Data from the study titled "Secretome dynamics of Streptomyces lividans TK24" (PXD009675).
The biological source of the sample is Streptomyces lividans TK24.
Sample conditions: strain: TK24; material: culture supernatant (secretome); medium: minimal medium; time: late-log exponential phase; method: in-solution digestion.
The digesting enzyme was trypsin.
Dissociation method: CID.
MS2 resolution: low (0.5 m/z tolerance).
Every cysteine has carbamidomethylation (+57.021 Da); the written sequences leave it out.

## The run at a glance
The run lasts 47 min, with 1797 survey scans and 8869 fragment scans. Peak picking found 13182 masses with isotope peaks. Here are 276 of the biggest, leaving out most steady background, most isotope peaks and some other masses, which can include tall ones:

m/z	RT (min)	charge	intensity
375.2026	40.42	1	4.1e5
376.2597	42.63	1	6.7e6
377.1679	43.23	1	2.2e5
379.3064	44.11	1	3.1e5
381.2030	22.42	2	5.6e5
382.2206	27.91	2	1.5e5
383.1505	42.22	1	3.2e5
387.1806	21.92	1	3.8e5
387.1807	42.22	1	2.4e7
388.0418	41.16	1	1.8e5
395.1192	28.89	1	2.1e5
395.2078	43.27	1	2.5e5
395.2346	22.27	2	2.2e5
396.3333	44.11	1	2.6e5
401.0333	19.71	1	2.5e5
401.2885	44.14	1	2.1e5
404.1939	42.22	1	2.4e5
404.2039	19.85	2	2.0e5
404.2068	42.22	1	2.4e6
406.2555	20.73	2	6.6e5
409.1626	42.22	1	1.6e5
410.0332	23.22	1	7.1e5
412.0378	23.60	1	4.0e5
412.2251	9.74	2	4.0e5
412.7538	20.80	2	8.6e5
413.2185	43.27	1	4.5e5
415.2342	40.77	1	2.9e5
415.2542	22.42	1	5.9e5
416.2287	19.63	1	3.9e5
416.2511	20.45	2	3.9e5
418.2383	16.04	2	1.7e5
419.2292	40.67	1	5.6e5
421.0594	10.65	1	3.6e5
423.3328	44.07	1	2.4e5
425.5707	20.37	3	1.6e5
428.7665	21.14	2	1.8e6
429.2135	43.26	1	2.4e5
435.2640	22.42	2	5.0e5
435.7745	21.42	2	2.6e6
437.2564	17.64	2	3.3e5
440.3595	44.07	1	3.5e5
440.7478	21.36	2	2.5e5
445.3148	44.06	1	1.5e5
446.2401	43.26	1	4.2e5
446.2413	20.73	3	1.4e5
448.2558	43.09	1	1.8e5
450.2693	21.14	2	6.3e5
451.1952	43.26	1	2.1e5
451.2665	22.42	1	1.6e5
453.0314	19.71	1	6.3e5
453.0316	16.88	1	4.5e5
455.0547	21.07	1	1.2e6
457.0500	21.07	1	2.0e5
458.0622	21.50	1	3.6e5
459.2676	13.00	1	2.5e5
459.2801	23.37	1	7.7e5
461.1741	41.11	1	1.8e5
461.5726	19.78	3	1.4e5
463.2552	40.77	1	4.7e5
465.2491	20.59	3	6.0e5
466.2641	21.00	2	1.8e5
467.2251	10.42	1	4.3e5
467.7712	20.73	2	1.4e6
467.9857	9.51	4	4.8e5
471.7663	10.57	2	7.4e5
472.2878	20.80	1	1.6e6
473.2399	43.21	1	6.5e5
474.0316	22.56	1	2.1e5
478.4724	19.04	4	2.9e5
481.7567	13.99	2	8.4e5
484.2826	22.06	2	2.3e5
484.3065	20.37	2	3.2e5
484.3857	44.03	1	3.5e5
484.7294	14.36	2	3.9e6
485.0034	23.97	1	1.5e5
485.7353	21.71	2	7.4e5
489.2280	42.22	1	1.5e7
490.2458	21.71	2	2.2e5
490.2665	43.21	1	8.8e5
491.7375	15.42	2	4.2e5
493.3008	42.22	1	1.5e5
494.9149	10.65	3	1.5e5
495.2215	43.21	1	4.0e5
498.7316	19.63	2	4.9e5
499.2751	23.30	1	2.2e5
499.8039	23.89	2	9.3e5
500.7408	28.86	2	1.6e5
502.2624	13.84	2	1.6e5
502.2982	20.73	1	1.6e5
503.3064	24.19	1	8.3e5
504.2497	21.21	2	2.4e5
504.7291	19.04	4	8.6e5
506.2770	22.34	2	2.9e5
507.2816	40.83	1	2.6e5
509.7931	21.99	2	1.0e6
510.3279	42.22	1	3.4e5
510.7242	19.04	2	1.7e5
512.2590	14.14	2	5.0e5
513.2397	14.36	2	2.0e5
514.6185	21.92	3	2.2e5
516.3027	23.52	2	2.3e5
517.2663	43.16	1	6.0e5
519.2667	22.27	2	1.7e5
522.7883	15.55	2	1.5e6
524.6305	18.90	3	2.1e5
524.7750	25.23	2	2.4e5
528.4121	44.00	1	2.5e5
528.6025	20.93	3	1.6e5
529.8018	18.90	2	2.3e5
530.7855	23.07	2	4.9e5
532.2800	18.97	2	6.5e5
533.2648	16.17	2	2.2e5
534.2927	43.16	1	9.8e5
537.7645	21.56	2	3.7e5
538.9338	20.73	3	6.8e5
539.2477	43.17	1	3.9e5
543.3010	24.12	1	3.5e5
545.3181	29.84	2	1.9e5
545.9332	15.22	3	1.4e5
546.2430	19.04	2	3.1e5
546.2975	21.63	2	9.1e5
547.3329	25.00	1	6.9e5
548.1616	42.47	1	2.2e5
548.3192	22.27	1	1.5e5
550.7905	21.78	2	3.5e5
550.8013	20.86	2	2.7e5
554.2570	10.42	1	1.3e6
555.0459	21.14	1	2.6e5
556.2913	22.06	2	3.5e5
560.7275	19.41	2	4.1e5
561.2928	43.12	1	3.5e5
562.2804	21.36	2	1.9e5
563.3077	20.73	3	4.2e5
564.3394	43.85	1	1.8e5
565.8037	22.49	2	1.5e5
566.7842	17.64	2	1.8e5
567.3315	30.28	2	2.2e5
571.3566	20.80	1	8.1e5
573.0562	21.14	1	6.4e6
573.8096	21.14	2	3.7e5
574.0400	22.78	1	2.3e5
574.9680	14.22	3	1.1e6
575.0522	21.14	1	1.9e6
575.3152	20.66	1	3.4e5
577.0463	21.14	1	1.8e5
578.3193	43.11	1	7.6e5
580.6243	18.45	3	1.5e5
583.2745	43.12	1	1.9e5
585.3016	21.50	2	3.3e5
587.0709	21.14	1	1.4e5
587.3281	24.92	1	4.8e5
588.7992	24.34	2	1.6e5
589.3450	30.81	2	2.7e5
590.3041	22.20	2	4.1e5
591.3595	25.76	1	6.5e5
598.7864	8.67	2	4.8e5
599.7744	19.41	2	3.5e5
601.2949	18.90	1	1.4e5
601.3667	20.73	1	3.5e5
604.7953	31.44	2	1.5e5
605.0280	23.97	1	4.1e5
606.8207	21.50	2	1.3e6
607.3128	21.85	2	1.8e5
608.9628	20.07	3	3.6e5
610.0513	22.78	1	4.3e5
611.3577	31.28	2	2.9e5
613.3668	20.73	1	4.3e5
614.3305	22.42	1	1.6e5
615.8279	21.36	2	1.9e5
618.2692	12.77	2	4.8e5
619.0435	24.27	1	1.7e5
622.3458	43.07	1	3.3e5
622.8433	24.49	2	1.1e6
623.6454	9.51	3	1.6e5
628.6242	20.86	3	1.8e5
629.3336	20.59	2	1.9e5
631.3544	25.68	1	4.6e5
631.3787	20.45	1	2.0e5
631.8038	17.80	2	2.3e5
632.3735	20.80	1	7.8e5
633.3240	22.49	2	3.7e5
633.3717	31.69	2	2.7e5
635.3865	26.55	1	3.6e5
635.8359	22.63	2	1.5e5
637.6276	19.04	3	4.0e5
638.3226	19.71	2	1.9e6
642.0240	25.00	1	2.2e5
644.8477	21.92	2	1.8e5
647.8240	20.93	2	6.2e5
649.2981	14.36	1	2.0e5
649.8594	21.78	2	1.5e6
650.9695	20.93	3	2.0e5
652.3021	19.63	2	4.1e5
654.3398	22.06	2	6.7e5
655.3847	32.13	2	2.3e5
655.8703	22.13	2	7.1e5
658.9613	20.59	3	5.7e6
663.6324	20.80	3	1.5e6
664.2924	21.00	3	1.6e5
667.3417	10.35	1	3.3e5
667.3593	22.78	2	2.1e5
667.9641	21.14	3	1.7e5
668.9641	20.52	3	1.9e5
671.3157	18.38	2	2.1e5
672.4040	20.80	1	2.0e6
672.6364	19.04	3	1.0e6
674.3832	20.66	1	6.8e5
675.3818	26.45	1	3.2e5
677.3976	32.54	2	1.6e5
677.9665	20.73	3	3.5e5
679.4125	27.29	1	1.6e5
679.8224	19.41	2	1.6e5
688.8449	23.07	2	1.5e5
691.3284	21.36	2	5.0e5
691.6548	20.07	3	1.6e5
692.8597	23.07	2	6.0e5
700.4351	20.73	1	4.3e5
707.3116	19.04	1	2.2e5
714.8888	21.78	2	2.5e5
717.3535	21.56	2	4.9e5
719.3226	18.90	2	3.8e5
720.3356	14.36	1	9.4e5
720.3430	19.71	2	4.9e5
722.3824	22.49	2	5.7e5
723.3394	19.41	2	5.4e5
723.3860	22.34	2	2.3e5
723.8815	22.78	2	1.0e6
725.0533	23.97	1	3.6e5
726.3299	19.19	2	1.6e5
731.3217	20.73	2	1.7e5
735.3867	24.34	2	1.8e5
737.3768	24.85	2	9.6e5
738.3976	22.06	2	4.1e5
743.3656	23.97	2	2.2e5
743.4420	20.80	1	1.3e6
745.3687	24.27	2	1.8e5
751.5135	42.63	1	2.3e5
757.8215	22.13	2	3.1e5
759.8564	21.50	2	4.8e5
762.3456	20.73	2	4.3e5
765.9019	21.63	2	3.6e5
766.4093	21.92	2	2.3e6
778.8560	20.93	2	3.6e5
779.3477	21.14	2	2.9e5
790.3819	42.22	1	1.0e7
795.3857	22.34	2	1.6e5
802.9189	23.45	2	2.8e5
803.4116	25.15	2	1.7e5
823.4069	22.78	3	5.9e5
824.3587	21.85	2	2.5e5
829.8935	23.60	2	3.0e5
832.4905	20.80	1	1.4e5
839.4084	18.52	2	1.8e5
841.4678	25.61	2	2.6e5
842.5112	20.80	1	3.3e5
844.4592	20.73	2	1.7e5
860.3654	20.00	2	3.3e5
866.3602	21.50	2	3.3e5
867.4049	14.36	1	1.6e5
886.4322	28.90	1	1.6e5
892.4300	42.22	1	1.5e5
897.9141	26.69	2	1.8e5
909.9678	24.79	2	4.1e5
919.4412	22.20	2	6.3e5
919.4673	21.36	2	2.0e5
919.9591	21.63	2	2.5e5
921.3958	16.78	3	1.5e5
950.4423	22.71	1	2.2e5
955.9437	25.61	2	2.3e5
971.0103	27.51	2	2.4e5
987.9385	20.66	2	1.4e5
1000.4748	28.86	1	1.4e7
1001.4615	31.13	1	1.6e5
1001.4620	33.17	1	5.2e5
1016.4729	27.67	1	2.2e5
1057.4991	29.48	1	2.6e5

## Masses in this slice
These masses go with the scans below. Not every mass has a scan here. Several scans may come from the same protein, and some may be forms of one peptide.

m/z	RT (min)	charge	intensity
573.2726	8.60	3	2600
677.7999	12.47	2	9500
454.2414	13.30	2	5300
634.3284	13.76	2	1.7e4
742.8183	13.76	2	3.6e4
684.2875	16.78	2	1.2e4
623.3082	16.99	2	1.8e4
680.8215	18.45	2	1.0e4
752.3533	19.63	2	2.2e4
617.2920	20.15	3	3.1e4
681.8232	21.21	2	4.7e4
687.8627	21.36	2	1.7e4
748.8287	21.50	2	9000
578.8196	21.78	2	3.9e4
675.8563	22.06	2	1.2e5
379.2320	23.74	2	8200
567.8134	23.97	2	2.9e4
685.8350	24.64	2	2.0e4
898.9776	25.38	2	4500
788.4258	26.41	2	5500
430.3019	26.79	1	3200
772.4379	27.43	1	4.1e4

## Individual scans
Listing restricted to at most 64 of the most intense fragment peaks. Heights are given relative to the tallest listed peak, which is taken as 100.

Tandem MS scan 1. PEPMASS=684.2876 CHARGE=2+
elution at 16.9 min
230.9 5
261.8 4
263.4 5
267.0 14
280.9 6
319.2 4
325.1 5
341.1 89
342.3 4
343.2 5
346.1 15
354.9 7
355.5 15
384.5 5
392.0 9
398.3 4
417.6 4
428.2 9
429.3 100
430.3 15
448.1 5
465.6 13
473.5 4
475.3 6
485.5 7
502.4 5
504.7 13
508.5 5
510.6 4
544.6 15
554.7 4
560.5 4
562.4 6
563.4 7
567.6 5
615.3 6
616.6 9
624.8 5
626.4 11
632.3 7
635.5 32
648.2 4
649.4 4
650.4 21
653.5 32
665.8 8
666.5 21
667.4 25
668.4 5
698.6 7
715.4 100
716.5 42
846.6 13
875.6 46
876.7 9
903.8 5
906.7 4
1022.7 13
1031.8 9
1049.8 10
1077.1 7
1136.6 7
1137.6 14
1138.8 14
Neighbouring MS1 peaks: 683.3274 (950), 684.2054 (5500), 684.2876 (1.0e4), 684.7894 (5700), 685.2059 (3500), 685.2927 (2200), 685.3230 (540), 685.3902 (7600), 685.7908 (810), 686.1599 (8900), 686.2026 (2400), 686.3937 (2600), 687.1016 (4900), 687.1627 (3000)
Fragment assignments: 346.1 [b(3)] | 465.6 [a(4)] | 475.3 [b(4)-H2O] | 504.7 [y(5)] | 635.5 [b(5)-H2O] | 653.5 [b(5)] | 698.6 [y(7)-NH3] | 715.4 [y(7)] | 716.5 [y(7) isotope] | 846.6 [b(7)-H2O] | 875.6 [y(8)] | 876.7 [y(8) isotope] | 1022.7 [y(9)] | 1049.8 [b(9)] | 1136.6 [b(10)] | 1137.6 [y(10)]
Peptide matches:
1. TEDFCPNNASGR: 0.95
Source protein: Secreted protein (SLIV_01030, A0ABM5QTM3)

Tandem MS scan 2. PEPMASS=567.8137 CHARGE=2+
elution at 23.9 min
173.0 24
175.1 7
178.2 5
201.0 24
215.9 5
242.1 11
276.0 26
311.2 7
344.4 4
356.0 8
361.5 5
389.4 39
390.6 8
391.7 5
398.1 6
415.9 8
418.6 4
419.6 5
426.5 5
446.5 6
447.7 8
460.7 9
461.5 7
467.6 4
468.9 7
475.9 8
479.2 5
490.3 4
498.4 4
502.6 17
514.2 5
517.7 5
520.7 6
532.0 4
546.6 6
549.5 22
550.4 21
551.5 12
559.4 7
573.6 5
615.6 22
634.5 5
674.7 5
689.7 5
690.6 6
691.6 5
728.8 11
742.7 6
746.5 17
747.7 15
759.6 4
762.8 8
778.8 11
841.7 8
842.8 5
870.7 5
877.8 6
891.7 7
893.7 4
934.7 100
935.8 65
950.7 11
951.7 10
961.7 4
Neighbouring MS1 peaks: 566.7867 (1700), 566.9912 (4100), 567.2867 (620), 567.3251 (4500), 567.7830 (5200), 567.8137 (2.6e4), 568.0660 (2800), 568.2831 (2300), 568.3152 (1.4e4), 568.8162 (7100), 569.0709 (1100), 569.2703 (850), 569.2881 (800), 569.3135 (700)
Fragment assignments: 389.4 [y(3)] | 390.6 [y(3) isotope] | 502.6 [y(4)] | 615.6 [y(5)] | 746.5 [b(7)] | 762.8 [y(6)] | 841.7 [b(8)-H2O] | 842.8 [b(8)-H2O isotope] | 934.7 [y(8)] | 935.8 [y(8) isotope]
Peptide matches:
1. TVGDM[Oxidation]LLLTR: 0.99
Source protein: Serine/threonine protein kinase (SLIV_21055, A0ABM5R449)

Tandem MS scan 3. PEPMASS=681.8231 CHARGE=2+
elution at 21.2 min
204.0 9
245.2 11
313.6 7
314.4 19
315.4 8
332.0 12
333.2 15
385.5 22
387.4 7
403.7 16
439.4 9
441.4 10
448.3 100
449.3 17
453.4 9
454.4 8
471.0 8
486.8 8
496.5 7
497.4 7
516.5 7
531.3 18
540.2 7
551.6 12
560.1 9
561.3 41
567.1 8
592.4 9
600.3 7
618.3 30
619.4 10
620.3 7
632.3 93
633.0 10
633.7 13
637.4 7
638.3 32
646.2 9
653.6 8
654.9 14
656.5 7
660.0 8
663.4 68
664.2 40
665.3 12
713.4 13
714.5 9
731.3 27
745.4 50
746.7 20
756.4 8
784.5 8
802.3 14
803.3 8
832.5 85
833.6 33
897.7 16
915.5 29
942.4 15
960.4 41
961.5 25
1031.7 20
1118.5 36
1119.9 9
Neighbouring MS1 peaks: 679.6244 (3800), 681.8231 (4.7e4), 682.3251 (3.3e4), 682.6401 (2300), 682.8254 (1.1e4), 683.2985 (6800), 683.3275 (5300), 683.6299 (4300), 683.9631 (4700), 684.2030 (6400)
Fragment assignments: 204.0 [y(2)] | 245.2 [b(2)] | 332.0 [b(3)] | 333.2 [y(3)] | 448.3 [y(4)] | 449.3 [y(4) isotope] | 516.5 [y(10)²⁺] | 531.3 [b(5)] | 561.3 [y(5)] | 600.3 [b(6)-H2O] | 618.3 [b(6)] | 619.4 [b(6) isotope] | 632.3 [y(6)] | 713.4 [b(7)-H2O] | 731.3 [b(7)] | 745.4 [y(7)] | 802.3 [b(8)] | 803.3 [b(8) isotope] | 832.5 [y(8)] | 833.6 [y(8) isotope] | 915.5 [b(9)] | 960.4 [y(9)] | 961.5 [y(9) isotope] | 1031.7 [y(10)] | 1118.5 [y(11)]
Peptide matches:
1. DESAQSLAIDEGK: 0.99
Source protein: Cytochrome bc1 complex cytochrome c subunit (SLIV_26955, A0ABM5R7C4)

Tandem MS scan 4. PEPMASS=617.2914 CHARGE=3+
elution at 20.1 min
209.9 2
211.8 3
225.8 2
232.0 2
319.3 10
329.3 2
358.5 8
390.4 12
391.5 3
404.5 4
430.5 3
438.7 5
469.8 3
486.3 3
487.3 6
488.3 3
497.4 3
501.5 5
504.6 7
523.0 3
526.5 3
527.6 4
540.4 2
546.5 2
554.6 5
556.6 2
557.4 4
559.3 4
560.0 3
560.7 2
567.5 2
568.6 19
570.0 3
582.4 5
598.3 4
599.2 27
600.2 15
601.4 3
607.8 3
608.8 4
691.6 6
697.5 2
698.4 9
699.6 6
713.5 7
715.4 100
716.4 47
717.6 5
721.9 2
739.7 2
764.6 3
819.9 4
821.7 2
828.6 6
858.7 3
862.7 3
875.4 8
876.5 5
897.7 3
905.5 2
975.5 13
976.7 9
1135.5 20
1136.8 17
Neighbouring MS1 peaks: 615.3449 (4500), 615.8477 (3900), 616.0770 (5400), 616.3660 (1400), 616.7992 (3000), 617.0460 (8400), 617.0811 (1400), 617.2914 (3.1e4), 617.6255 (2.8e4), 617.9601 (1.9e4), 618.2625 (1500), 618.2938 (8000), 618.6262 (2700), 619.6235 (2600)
Against scan 1, this peptide measures about 482.29 Da heavier. Recurring here: scan 1's y(7) and y(8). Shifted by that mass: scan 1's b(3) to 828.6 (b(7) here), b(5) to 1135.5 (b(9) here).
Fragment assignments: 319.3 [y(3)] | 390.4 [y(4)] | 391.5 [y(4) isotope] | 568.6 [b(9)²⁺] | 697.5 [y(7)-H2O] | 698.4 [y(7)-NH3] | 713.5 [b(6)] | 715.4 [y(7)] | 716.4 [y(7) isotope] | 828.6 [b(7)] | 875.4 [y(8)] | 876.5 [y(8) isotope] | 975.5 [b(8)] | 976.7 [b(8) isotope] | 1135.5 [b(9)]
Peptide matches:
1. VLNRTEDFCPNNASGR: 0.99
Source protein: Secreted protein (SLIV_01030, A0ABM5QTM3)

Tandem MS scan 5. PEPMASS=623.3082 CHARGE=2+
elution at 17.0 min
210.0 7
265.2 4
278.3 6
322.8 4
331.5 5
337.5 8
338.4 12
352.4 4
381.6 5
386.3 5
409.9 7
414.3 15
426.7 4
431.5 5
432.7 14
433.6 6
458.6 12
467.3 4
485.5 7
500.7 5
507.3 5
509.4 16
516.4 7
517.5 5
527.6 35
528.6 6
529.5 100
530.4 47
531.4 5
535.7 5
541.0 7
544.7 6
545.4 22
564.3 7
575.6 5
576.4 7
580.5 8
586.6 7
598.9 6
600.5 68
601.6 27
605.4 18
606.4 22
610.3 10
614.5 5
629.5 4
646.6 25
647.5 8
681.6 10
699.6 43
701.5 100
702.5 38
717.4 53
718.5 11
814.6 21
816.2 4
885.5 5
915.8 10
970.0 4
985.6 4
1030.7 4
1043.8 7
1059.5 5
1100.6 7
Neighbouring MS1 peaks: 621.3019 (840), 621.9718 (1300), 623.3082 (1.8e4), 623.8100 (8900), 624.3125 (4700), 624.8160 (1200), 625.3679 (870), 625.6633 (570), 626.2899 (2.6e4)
Fragment assignments: 331.5 [b(4)] | 414.3 [b(5)-H2O or y(4)-H2O] | 458.6 [y(9)²⁺] | 529.5 [y(5)] | 530.4 [y(5) isotope] | 545.4 [b(6)] | 600.5 [y(6)] | 601.6 [y(6) isotope] | 646.6 [b(7)] | 647.5 [b(7) isotope] | 699.6 [b(8)-H2O] | 701.5 [y(7)] | 702.5 [y(7) isotope] | 717.4 [b(8)] | 718.5 [b(8) isotope] | 814.6 [y(8) or b(9)] | 885.5 [b(10)] | 915.8 [y(9)] | 1030.7 [y(10)] | 1100.6 [y(11)-NH3]
Peptide matches:
1. AGSDTLTAPAGER: 0.99
Source protein: Lipoprotein (SLIV_35570, A0ABM5RC99)

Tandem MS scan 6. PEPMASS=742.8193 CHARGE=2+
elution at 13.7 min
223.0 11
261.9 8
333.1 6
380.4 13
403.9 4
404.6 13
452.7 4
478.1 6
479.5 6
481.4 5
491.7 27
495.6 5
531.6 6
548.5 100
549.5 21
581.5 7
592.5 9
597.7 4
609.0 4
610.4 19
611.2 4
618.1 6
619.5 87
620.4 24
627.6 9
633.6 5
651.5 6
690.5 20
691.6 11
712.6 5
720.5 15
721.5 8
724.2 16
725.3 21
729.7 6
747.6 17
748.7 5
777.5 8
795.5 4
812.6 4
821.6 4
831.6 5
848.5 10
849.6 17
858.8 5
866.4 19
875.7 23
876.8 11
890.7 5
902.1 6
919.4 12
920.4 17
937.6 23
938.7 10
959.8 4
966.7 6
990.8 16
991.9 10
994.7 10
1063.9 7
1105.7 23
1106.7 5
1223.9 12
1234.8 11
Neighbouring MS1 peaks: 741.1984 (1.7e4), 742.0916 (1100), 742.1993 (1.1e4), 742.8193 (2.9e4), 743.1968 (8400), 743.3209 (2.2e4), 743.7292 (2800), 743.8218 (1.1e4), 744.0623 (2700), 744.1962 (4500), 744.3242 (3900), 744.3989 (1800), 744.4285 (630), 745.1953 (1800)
Fragment assignments: 380.4 [b(3)] | 404.6 [y(4)] | 491.7 [y(5)] | 495.6 [b(4)] | 531.6 [y(6)-NH3] | 548.5 [y(6)] | 549.5 [y(6) isotope] | 592.5 [b(5)-H2O] | 610.4 [b(5)] | 618.1 [y(13)²⁺] | 619.5 [y(7)] | 620.4 [y(7) isotope] | 690.5 [y(8)] | 691.6 [y(8) isotope] | 720.5 [b(6)-H2O] | 729.7 [y(9)-H2O] | 747.6 [y(9)] | 748.7 [y(9) isotope] | 777.5 [b(7)-H2O] | 795.5 [b(7)] | 848.5 [b(8)-H2O] | 849.6 [b(8)-NH3] | 858.8 [y(10)-NH3] | 866.4 [b(8)] | 875.7 [y(10)] | 876.8 [y(10) isotope] | 937.6 [b(9)] | 938.7 [b(9) isotope] | 966.7 [a(10)] | 990.8 [y(11)] | 991.9 [y(11) isotope] | 994.7 [b(10)] | 1105.7 [y(12)] | 1106.7 [y(12) isotope] | 1223.9 [b(13)] | 1234.8 [y(13)]
Peptide matches:
1. SYEDDQGAAGSAASR: 0.99
Source protein: Secreted protein (SLIV_01030, A0ABM5QTM3)

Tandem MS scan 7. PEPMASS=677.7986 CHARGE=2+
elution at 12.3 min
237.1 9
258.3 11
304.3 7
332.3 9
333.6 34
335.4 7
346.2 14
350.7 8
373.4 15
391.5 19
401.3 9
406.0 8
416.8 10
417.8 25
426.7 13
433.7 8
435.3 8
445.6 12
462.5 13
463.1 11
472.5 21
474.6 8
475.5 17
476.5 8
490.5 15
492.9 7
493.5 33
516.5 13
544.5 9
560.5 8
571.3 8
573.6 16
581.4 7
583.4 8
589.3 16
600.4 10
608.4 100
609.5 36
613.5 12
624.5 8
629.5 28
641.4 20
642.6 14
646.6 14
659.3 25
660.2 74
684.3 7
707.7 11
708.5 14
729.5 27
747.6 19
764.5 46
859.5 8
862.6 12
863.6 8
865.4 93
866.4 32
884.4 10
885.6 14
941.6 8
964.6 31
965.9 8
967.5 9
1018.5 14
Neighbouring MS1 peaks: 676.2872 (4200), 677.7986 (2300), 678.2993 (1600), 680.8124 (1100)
Fragment assignments: 373.4 [b(4)-H2O] | 391.5 [b(4)] | 462.5 [a(5)] | 475.5 [y(5)-H2O] | 490.5 [b(5)] | 493.5 [y(5)] | 608.4 [y(6)] | 609.5 [y(6) isotope] | 707.7 [y(7)] | 729.5 [b(8)-H2O] | 747.6 [b(8)] | 764.5 [y(8)] | 862.6 [b(9)] | 863.6 [b(9) isotope] | 865.4 [y(9)] | 866.4 [y(9) isotope] | 964.6 [y(10)] | 1018.5 [b(11)-H2O]
Peptide matches:
1. ADGM[Oxidation]VTGVDSSSGR: 0.99
Source protein: Serine/threonine protein kinase (SLIV_21055, A0ABM5R449)

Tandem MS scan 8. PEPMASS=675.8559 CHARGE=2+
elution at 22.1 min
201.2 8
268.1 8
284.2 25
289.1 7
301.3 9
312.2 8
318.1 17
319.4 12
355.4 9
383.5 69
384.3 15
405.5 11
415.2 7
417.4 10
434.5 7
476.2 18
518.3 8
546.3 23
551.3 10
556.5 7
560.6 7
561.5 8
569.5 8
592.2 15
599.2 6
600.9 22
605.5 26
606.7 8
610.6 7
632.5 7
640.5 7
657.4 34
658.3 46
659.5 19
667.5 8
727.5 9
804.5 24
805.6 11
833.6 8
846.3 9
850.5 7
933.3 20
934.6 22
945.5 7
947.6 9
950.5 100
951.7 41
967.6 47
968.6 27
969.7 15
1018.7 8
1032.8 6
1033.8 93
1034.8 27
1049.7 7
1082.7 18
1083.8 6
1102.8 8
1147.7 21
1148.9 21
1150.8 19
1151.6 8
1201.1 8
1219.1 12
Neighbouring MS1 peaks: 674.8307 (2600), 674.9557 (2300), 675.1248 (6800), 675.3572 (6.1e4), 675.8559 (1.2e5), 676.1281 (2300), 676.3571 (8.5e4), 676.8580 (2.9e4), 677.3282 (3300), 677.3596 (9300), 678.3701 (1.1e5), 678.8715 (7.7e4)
Fragment assignments: 201.2 [b(2)] | 284.2 [b(3)-H2O] | 318.1 [y(3)] | 417.4 [y(4)] | 551.3 [b(6)-H2O] | 569.5 [b(6)] | 934.6 [b(9)] | 950.5 [y(9)] | 951.7 [y(9) isotope] | 1033.8 [b(10)] | 1034.8 [b(10) isotope] | 1049.7 [y(10)] | 1147.7 [b(11)] | 1150.8 [y(11)] | 1151.6 [y(11) isotope]
Peptide matches:
1. TVTVPAHDLVNAN: 0.99
Source protein: Secreted protein (SLIV_01030, A0ABM5QTM3)

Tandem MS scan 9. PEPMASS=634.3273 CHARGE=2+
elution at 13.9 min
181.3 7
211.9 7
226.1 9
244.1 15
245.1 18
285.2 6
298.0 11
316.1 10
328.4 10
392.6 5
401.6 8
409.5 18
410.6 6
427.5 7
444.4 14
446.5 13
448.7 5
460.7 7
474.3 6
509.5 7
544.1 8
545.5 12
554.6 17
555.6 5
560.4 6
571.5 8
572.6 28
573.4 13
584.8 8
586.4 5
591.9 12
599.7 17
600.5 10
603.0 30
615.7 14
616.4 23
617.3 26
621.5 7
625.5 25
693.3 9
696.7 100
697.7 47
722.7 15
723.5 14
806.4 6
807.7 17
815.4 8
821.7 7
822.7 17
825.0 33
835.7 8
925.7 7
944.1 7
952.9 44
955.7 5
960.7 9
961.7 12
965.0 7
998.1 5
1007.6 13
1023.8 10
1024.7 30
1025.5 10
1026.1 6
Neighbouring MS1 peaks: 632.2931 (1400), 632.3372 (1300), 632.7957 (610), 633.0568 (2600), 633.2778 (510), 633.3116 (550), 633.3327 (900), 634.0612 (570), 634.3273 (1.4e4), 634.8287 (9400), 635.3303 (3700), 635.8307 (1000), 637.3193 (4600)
Fragment assignments: 245.1 [b(2)] | 427.5 [b(4)-NH3] | 444.4 [b(4)] | 554.6 [b(5)-H2O] | 572.6 [b(5)] | 573.4 [b(5) isotope] | 599.7 [y(6)] | 625.5 [parent-H2O²⁺] | 696.7 [y(7)] | 697.7 [y(7) isotope] | 807.7 [y(8)-NH3] | 825.0 [y(8)] | 925.7 [b(9)] | 952.9 [y(9)] | 1007.6 [b(10)-NH3] | 1023.8 [y(10)] | 1024.7 [b(10)]
Peptide matches:
1. M[Oxidation]PAQQPGAQVPK: 0.98
Source protein: Cytochrome bc1 complex cytochrome c subunit (SLIV_26955, A0ABM5R7C4)

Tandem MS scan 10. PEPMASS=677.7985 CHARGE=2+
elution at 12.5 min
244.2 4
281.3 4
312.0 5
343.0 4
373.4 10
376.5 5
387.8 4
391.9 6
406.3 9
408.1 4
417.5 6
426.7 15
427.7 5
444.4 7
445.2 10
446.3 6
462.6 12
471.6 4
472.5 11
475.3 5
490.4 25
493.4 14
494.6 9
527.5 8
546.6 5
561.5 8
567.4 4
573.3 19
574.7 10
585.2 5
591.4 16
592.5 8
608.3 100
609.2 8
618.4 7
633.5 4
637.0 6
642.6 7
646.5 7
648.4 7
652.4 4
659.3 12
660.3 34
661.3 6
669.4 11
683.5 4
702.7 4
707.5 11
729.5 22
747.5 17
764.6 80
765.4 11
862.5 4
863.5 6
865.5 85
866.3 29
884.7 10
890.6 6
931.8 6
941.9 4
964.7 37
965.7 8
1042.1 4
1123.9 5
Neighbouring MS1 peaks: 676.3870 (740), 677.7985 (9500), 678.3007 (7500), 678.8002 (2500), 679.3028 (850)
The same precursor as scan 7 and at about the same time. Recurring here: scan 7's b(8), b(9), y(5), y(6), y(7), y(8), y(9) and y(10).
Fragment assignments: 244.2 [b(3)] | 373.4 [b(4)-H2O] | 406.3 [y(4)] | 472.5 [b(5)-H2O] | 490.4 [b(5)] | 493.4 [y(5)] | 573.3 [b(6)-H2O] | 591.4 [b(6)] | 608.3 [y(6)] | 609.2 [y(6) isotope] | 642.6 [y(13)²⁺] | 648.4 [b(7)] | 707.5 [y(7)] | 729.5 [b(8)-H2O] | 747.5 [b(8)] | 764.6 [y(8)] | 765.4 [y(8) isotope] | 862.5 [b(9)] | 865.5 [y(9)] | 866.3 [y(9) isotope] | 964.7 [y(10)] | 965.7 [y(10) isotope]
Peptide matches:
1. ADGM[Oxidation]VTGVDSSSGR: 0.99
Source protein: Serine/threonine protein kinase (SLIV_21055, A0ABM5R449)

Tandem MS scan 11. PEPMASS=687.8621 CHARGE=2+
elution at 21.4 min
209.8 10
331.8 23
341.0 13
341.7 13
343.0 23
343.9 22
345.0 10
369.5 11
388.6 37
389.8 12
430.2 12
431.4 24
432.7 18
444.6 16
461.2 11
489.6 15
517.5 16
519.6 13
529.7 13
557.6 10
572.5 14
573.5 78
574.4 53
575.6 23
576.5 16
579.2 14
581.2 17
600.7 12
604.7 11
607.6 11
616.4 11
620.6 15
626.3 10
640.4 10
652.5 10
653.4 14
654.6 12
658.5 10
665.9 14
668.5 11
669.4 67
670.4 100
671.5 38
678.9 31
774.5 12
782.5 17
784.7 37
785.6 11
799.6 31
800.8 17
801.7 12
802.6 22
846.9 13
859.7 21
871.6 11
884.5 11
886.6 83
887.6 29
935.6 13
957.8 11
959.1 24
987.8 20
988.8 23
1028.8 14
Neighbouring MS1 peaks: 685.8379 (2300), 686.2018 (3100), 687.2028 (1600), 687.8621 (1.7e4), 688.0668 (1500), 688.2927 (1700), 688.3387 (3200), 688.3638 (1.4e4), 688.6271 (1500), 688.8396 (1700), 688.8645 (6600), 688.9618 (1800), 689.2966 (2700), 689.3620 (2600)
Fragment assignments: 388.6 [y(4)] | 389.8 [y(4) isotope] | 573.5 [y(6)] | 652.5 [y(13)²⁺] | 678.9 [parent-H2O²⁺] | 784.7 [b(8)-H2O] | 799.6 [y(8)] | 800.8 [y(8) isotope] | 802.6 [b(8)] | 859.7 [b(9)] | 886.6 [y(9)] | 887.6 [y(9) isotope] | 957.8 [y(10)] | 987.8 [b(10)] | 1028.8 [y(11)]
Peptide matches:
1. AQM[Oxidation]AASLIGQGGVR: 0.99
Source protein: Penicillin-binding protein (SLIV_21910, A0ABN4DW61)

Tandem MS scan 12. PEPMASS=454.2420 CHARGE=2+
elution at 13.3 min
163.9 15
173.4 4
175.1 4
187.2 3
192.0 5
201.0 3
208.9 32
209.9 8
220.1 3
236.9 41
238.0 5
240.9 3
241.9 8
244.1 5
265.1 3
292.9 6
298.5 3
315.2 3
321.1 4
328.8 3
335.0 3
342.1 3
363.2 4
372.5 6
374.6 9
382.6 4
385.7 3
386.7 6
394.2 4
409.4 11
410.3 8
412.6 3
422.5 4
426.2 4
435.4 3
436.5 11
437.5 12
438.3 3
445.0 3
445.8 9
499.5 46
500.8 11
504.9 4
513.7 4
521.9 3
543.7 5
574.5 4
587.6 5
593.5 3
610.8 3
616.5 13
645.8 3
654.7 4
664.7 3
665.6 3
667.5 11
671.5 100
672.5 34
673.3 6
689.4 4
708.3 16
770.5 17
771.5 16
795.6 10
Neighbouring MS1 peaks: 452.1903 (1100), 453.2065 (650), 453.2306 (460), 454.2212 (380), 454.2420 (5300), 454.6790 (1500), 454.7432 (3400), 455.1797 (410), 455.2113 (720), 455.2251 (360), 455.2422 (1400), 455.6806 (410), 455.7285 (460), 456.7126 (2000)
Fragment assignments: 175.1 [y(1)] | 409.4 [b(4)] | 499.5 [y(5)] | 671.5 [y(7)] | 672.5 [y(7) isotope] | 770.5 [y(8)]
Peptide matches:
1. HVGDLPGGR: 0.95
Source protein: Lipoprotein (SLIV_35570, A0ABM5RC99)

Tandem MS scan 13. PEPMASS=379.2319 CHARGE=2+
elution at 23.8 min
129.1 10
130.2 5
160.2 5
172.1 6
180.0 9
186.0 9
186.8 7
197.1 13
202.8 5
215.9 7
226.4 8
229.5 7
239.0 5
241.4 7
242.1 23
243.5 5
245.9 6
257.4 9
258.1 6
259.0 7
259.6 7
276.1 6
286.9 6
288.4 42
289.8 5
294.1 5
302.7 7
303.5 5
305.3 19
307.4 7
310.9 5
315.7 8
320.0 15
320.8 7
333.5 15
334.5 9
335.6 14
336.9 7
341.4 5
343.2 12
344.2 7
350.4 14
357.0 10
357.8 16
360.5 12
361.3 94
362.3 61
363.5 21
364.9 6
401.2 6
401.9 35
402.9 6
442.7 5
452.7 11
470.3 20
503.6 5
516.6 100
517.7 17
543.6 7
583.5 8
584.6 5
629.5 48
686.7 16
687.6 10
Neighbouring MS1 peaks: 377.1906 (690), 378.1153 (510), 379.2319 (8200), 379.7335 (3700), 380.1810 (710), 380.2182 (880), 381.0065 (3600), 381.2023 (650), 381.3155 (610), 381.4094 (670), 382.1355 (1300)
Fragment assignments: 129.1 [b(2)] | 242.1 [b(3)] | 288.4 [y(2)] | 470.3 [b(5)] | 516.6 [y(4)] | 517.7 [y(4) isotope] | 583.5 [b(6)] | 629.5 [y(5)] | 686.7 [y(6)]
Peptide matches:
1. AGLDLLR: 0.95
Source protein: beta-galactosidase (SLIV_25550, A0ABN4DY49)

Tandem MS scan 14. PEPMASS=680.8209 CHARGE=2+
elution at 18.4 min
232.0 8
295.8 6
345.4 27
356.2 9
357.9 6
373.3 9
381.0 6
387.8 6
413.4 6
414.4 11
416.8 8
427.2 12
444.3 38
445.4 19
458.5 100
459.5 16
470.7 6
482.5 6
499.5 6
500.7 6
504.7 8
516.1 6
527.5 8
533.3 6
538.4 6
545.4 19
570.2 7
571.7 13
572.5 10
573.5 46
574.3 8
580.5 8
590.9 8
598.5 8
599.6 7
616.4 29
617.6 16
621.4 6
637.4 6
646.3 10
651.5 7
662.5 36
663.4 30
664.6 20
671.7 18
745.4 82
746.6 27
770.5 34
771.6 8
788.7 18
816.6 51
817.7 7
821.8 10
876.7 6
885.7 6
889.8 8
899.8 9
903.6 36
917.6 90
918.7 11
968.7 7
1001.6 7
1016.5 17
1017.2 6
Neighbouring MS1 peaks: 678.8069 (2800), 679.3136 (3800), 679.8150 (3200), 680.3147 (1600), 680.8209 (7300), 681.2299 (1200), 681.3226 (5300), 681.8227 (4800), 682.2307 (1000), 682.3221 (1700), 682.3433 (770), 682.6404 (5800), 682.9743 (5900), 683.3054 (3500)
Fragment assignments: 345.4 [b(4)] | 373.3 [y(7)²⁺] | 444.3 [b(5)] | 458.5 [y(4)] | 459.5 [y(4) isotope] | 527.5 [b(6)-H2O] | 545.4 [b(6)] | 573.5 [y(5)] | 574.3 [y(5) isotope] | 598.5 [b(7)-H2O] | 616.4 [b(7)] | 637.4 [y(13)²⁺] | 745.4 [y(7)] | 746.6 [y(7) isotope] | 770.5 [b(9)-H2O] | 771.6 [b(9)-H2O isotope] | 788.7 [b(9)] | 816.6 [y(8)] | 817.7 [y(8) isotope] | 903.6 [b(10)] | 917.6 [y(9)] | 918.7 [y(9) isotope] | 1016.5 [y(10)]
Peptide matches:
1. SDAAVTAATDPEGR: 0.99
Source protein: Lipoprotein (SLIV_35570, A0ABM5RC99)

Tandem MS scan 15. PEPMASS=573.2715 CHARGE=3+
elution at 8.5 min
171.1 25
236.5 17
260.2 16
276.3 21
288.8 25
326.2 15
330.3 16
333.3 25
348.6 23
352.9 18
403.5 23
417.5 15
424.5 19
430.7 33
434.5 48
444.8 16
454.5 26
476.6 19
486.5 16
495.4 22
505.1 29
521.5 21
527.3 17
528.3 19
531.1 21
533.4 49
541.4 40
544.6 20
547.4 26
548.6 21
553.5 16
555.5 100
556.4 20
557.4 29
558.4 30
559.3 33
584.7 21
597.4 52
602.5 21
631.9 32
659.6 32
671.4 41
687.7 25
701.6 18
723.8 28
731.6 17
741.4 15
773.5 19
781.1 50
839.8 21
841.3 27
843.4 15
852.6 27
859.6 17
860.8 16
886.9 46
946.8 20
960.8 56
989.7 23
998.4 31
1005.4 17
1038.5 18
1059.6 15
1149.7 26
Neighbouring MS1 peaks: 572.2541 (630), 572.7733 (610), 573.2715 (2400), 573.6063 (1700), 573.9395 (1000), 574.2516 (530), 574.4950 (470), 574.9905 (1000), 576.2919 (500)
Fragment assignments: 276.3 [y(2)] | 333.3 [y(3)] | 417.5 [y(4)-NH3] | 434.5 [y(4)] | 521.5 [y(9)-H2O²⁺ or y(14)³⁺] | 541.4 [b(5)-NH3] | 553.5 [y(5)-H2O] | 558.4 [b(5)] | 659.6 [b(6)] | 731.6 [y(6)] | 859.6 [y(7) or b(8)] | 960.8 [y(8)] | 1059.6 [y(9)]
Peptide matches:
1. RSENATVTQCHTGTR: 0.95
Source protein: Bifunctional protein FolD (folD, A0ABN4DR44)

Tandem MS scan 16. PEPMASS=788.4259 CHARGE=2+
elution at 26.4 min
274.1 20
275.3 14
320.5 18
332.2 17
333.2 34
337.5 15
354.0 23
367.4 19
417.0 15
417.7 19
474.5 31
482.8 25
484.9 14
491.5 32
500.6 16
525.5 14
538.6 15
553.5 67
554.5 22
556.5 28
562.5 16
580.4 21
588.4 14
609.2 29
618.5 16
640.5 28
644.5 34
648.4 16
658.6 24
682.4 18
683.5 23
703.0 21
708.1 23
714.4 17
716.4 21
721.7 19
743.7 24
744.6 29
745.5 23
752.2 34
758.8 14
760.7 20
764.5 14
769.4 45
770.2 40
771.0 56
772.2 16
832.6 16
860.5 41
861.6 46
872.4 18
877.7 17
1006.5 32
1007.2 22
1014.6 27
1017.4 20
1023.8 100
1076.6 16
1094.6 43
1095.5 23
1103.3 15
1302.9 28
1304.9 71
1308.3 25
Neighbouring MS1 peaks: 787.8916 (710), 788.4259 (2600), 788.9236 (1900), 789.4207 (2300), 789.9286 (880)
Fragment assignments: 474.5 [y(4)] | 525.5 [a(6)] | 553.5 [b(6)] | 554.5 [b(6) isotope] | 658.6 [y(6)] | 716.4 [b(7)] | 860.5 [y(8)] | 1023.8 [y(9)] | 1094.6 [y(10)] | 1095.5 [y(10) isotope] | 1302.9 [b(13)] | 1304.9 [y(12)]
Peptide matches:
1. AAEPLAYDSALTVVR: 0.99
Source protein: Penicillin-binding protein (SLIV_21910, A0ABN4DW61)

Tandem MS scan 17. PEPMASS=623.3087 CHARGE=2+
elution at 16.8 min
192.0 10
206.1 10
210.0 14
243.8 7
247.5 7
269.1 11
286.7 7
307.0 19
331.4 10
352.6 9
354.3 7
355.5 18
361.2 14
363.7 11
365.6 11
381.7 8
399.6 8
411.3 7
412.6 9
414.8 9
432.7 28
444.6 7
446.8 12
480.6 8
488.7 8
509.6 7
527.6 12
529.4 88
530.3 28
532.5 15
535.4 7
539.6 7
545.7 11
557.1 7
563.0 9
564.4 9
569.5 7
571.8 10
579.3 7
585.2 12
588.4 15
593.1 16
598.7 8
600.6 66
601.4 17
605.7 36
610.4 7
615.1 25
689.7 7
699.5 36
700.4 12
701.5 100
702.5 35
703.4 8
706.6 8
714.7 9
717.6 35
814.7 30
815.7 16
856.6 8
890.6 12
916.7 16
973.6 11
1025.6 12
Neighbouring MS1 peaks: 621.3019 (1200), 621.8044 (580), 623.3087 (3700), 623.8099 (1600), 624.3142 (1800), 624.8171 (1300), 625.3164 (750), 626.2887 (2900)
Same precursor as scan 5 and at about the same time. The peaks in common include scan 5's b(4), b(8), y(5), y(6) and y(7).
Fragment assignments: 331.4 [b(4)] | 361.2 [y(3)] | 432.7 [y(4) or b(5)] | 527.6 [b(6)-H2O] | 529.4 [y(5)] | 530.3 [y(5) isotope] | 600.6 [y(6)] | 601.4 [y(6) isotope] | 689.7 [a(8)] | 699.5 [b(8)-H2O] | 700.4 [b(8)-H2O isotope] | 701.5 [y(7)] | 702.5 [y(7) isotope] | 717.6 [b(8)] | 814.7 [y(8)] | 815.7 [y(8) isotope]
Peptide matches:
1. AGSDTLTAPAGER: 0.99
Source protein: Lipoprotein (SLIV_35570, A0ABM5RC99)

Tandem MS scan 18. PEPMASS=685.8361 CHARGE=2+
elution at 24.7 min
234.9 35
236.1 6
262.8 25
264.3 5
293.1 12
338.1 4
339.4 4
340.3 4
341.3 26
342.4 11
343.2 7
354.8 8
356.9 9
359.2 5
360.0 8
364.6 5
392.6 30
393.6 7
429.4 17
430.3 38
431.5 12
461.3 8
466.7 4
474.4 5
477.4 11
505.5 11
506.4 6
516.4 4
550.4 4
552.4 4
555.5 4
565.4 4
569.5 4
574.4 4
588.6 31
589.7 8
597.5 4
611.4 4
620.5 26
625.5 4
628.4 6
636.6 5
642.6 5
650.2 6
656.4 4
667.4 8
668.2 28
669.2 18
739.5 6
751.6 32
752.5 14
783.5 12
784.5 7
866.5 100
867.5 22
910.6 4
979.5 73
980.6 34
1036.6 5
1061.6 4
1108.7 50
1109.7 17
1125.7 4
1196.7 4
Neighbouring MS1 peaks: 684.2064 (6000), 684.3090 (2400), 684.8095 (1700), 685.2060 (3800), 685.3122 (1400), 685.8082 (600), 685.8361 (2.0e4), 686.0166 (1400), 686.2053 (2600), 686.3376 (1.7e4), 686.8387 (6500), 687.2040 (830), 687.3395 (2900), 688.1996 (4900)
Fragment assignments: 341.3 [y(3)-H2O] | 392.6 [b(3)] | 393.6 [b(3) isotope] | 474.4 [y(4)] | 477.4 [a(4)] | 505.5 [b(4)] | 588.6 [y(5)] | 589.7 [y(5) isotope] | 620.5 [b(5)] | 636.6 [y(10)²⁺] | 751.6 [y(6)] | 752.5 [y(6) isotope] | 783.5 [b(6)] | 784.5 [b(6) isotope] | 866.5 [y(7)] | 867.5 [y(7) isotope] | 979.5 [y(8)] | 980.6 [y(8) isotope] | 1108.7 [y(9)] | 1109.7 [y(9) isotope] | 1196.7 [b(10)]
Peptide matches:
1. VYEIDYNDALR: 0.99
Source protein: Lipoprotein (SLIV_35570, A0ABM5RC99)

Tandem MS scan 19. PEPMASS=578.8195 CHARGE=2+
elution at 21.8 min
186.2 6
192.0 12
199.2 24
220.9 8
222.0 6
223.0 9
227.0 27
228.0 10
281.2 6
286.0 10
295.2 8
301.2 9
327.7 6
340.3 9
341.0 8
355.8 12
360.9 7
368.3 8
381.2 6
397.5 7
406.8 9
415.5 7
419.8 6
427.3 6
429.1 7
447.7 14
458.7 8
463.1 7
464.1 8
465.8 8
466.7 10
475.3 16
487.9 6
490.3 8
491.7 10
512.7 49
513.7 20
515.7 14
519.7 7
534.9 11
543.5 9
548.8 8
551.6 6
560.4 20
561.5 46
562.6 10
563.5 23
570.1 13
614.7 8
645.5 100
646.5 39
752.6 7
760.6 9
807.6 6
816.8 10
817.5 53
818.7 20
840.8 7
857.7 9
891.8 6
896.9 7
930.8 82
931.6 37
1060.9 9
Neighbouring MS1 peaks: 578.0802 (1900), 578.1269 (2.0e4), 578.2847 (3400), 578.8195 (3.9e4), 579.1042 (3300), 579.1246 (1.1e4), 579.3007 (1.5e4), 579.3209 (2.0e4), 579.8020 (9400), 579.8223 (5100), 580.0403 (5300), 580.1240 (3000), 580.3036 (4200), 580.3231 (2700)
Fragment assignments: 199.2 [a(2)] | 340.3 [b(3)] | 397.5 [b(4)] | 465.8 [y(10)²⁺] | 512.7 [b(5)] | 513.7 [b(5) isotope] | 570.1 [parent-H2O²⁺] | 645.5 [y(7)] | 646.5 [y(7) isotope] | 760.6 [y(8)] | 817.5 [y(9)] | 818.7 [y(9) isotope] | 930.8 [y(10)] | 931.6 [y(10) isotope]
Peptide matches:
1. LILGDPGTGASR: 0.90
Source protein: Lipoprotein (SLIV_35570, A0ABM5RC99)

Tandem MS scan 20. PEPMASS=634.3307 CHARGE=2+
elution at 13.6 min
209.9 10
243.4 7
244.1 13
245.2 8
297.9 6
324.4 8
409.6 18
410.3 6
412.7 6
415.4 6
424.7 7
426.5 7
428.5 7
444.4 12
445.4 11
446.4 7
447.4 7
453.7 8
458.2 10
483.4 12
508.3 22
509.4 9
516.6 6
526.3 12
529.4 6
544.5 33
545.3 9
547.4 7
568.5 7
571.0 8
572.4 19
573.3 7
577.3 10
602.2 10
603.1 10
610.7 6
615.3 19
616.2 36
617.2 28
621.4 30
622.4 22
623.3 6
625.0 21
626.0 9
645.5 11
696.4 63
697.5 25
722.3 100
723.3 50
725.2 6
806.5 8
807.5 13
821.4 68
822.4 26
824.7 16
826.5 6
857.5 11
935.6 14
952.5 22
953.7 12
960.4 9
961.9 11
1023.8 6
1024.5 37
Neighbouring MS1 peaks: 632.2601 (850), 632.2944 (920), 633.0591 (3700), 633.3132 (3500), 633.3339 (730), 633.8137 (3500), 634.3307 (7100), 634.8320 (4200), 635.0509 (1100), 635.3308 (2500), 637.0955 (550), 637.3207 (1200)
Same precursor as scan 9 and at about the same time. Shared peaks include that scan's b(4), b(5), b(10), y(7), y(8) and y(9).
Fragment assignments: 244.1 [y(2)] | 297.9 [b(3)-H2O] | 412.7 [y(8)²⁺] | 444.4 [b(4)] | 572.4 [b(5)] | 573.3 [b(5) isotope] | 696.4 [y(7)] | 697.5 [y(7) isotope] | 806.5 [y(8)-H2O] | 807.5 [y(8)-NH3] | 824.7 [y(8)] | 952.5 [y(9)] | 953.7 [y(9) isotope] | 1024.5 [b(10)]
Peptide matches:
1. M[Oxidation]PAQQPGAQVPK: 0.90
Source protein: Cytochrome bc1 complex cytochrome c subunit (SLIV_26955, A0ABM5R7C4)

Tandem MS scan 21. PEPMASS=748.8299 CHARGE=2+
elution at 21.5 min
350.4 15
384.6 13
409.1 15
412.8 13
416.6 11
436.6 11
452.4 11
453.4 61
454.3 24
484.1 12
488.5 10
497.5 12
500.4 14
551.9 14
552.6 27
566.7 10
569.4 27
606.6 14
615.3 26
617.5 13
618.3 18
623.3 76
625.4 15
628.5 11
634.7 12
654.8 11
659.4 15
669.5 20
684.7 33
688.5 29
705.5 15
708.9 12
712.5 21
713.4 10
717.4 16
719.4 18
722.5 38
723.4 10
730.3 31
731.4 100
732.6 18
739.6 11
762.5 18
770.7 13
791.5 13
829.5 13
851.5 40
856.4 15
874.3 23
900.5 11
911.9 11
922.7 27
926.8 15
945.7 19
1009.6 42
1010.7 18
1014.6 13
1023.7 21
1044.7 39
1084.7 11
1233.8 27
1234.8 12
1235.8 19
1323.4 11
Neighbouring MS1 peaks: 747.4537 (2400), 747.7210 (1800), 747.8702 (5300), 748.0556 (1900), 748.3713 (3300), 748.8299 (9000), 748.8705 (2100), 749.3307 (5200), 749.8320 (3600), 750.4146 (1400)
Fragment assignments: 453.4 [y(3)] | 454.3 [y(3) isotope] | 488.5 [b(5)] | 552.6 [y(4)] | 623.3 [y(5)] | 705.5 [y(6)-NH3] | 722.5 [y(6)] | 723.4 [y(6) isotope] | 851.5 [y(7)] | 856.4 [b(9)-H2O] | 922.7 [y(8)] | 1009.6 [y(9)] | 1010.7 [y(9) isotope] | 1044.7 [b(11)]
Peptide matches:
1. AGDDESAEVAVYDR: 0.99
Source protein: Lipoprotein (SLIV_35570, A0ABM5RC99)

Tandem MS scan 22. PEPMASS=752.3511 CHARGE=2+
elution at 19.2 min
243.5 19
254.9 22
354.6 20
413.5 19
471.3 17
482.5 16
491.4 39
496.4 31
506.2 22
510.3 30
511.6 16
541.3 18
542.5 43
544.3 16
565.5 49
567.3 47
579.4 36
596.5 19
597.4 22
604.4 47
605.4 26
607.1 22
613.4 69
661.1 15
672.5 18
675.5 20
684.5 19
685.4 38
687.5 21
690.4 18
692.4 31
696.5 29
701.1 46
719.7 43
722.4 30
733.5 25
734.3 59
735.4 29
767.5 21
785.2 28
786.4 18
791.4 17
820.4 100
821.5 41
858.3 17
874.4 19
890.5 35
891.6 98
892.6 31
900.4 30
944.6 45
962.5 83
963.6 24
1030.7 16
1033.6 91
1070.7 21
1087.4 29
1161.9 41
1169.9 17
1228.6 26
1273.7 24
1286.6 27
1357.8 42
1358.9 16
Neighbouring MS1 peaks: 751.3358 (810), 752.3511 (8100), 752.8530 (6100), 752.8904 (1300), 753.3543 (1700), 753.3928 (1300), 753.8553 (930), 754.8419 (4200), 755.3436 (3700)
Fragment assignments: 471.3 [b(6)] | 542.5 [b(7)] | 604.4 [y(6)] | 613.4 [b(8)] | 684.5 [b(9)] | 719.7 [y(7)] | 767.5 [b(10)-H2O] | 820.4 [y(8)] | 821.5 [y(8) isotope] | 891.6 [y(9)] | 892.6 [y(9) isotope] | 900.4 [b(11)] | 962.5 [y(10)] | 963.6 [y(10) isotope] | 1033.6 [y(11)] | 1161.9 [y(13)] | 1286.6 [b(15)] | 1357.8 [b(16)] | 1358.9 [b(16) isotope]
Peptide matches:
1. GDVAGAAAATDDAEAAK: 0.99
Source protein: Penicillin-binding protein (SLIV_21910, A0ABN4DW61)

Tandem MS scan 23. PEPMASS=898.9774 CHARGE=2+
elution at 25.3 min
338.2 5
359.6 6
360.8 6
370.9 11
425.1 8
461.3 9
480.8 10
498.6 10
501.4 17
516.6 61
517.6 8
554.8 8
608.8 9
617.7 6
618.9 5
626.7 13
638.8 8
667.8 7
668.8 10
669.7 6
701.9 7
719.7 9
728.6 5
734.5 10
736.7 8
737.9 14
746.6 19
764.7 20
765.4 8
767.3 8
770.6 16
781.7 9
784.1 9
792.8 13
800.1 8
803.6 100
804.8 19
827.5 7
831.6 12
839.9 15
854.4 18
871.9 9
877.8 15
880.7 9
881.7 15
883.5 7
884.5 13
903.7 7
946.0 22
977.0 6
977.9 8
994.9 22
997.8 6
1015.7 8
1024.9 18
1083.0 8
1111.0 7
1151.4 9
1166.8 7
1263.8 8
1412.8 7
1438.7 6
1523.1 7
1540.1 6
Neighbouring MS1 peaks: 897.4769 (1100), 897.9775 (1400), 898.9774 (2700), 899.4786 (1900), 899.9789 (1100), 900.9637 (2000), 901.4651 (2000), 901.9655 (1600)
Fragment assignments: 516.6 [y(5)] | 517.6 [y(5) isotope] | 608.8 [y(12)²⁺] | 728.6 [y(7)-H2O] | 746.6 [y(7)] | 764.7 [b(9)-H2O] | 770.6 [y(16)²⁺] | 803.6 [y(8)] | 804.8 [y(8) isotope] | 877.8 [b(10)-H2O] | 977.0 [b(11)-H2O] | 994.9 [b(11)] | 997.8 [y(10)-H2O] | 1015.7 [y(10)] | 1166.8 [b(13)] | 1263.8 [b(14)-H2O] | 1540.1 [y(16)]
Peptide matches:
1. GVTPGLGTVLVGDDPGSQK: 0.90
Source protein: Bifunctional protein FolD (folD, A0ABN4DR44)

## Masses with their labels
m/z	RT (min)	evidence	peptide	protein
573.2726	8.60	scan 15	RSENATVTQCHTGTR	folD
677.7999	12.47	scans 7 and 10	ADGM[Oxidation]VTGVDSSSGR	Serine/threonine protein kinase (A0ABM5R449)
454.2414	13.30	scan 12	HVGDLPGGR	Lipoprotein (A0ABM5RC99)
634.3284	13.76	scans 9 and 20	M[Oxidation]PAQQPGAQVPK	Cytochrome bc1 complex cytochrome c subunit (A0ABM5R7C4)
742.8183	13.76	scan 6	SYEDDQGAAGSAASR	Secreted protein (A0ABM5QTM3)
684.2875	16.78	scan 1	TEDFCPNNASGR	Secreted protein (A0ABM5QTM3)
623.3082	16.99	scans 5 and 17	AGSDTLTAPAGER	Lipoprotein (A0ABM5RC99)
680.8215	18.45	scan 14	SDAAVTAATDPEGR	Lipoprotein (A0ABM5RC99)
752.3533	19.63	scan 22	GDVAGAAAATDDAEAAK	Penicillin-binding protein (A0ABN4DW61)
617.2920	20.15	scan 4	VLNRTEDFCPNNASGR	Secreted protein (A0ABM5QTM3)
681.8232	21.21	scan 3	DESAQSLAIDEGK	Cytochrome bc1 complex cytochrome c subunit (A0ABM5R7C4)
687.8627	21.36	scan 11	AQM[Oxidation]AASLIGQGGVR	Penicillin-binding protein (A0ABN4DW61)
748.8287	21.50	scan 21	AGDDESAEVAVYDR	Lipoprotein (A0ABM5RC99)
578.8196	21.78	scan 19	LILGDPGTGASR	Lipoprotein (A0ABM5RC99)
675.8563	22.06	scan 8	TVTVPAHDLVNAN	Secreted protein (A0ABM5QTM3)
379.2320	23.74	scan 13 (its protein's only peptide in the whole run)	AGLDLLR	beta-galactosidase (A0ABN4DY49) (rests on one peptide)
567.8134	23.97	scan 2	TVGDM[Oxidation]LLLTR	Serine/threonine protein kinase (A0ABM5R449)
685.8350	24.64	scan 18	VYEIDYNDALR	Lipoprotein (A0ABM5RC99)
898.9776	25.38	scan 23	GVTPGLGTVLVGDDPGSQK	folD
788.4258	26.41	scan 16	AAEPLAYDSALTVVR	Penicillin-binding protein (A0ABN4DW61)
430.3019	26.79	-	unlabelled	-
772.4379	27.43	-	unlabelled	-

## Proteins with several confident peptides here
- Scans 1, 4, 6 and 8: 4 peptides of Secreted protein (SLIV_01030, A0ABM5QTM3). These scans cover residues 137-152, 235-249 and 573-585 of its 585 residues.
- Scans 2, 7 and 10: 2 peptides of Serine/threonine protein kinase (SLIV_21055, A0ABM5R449). These scans cover residues 471-494 of its 720 residues.
- Scans 3, 9 and 20: 2 peptides of Cytochrome bc1 complex cytochrome c subunit (SLIV_26955, A0ABM5R7C4). These scans cover residues 41-53 and 94-105 of its 269 residues.
- Scans 5, 12, 14, 17, 18, 19 and 21: 6 peptides of Lipoprotein (SLIV_35570, A0ABM5RC99). These scans cover residues 64-75, 136-144, 150-163, 202-215, 282-294 and 386-396 of its 415 residues.
- Scans 11, 16 and 22: 3 peptides of Penicillin-binding protein (SLIV_21910, A0ABN4DW61). These scans cover residues 83-99, 139-153 and 428-441 of its 567 residues.
- Scans 15 and 23: 2 peptides of Bifunctional protein FolD (folD, A0ABN4DR44). These scans cover residues 30-48 and 181-195 of its 284 residues.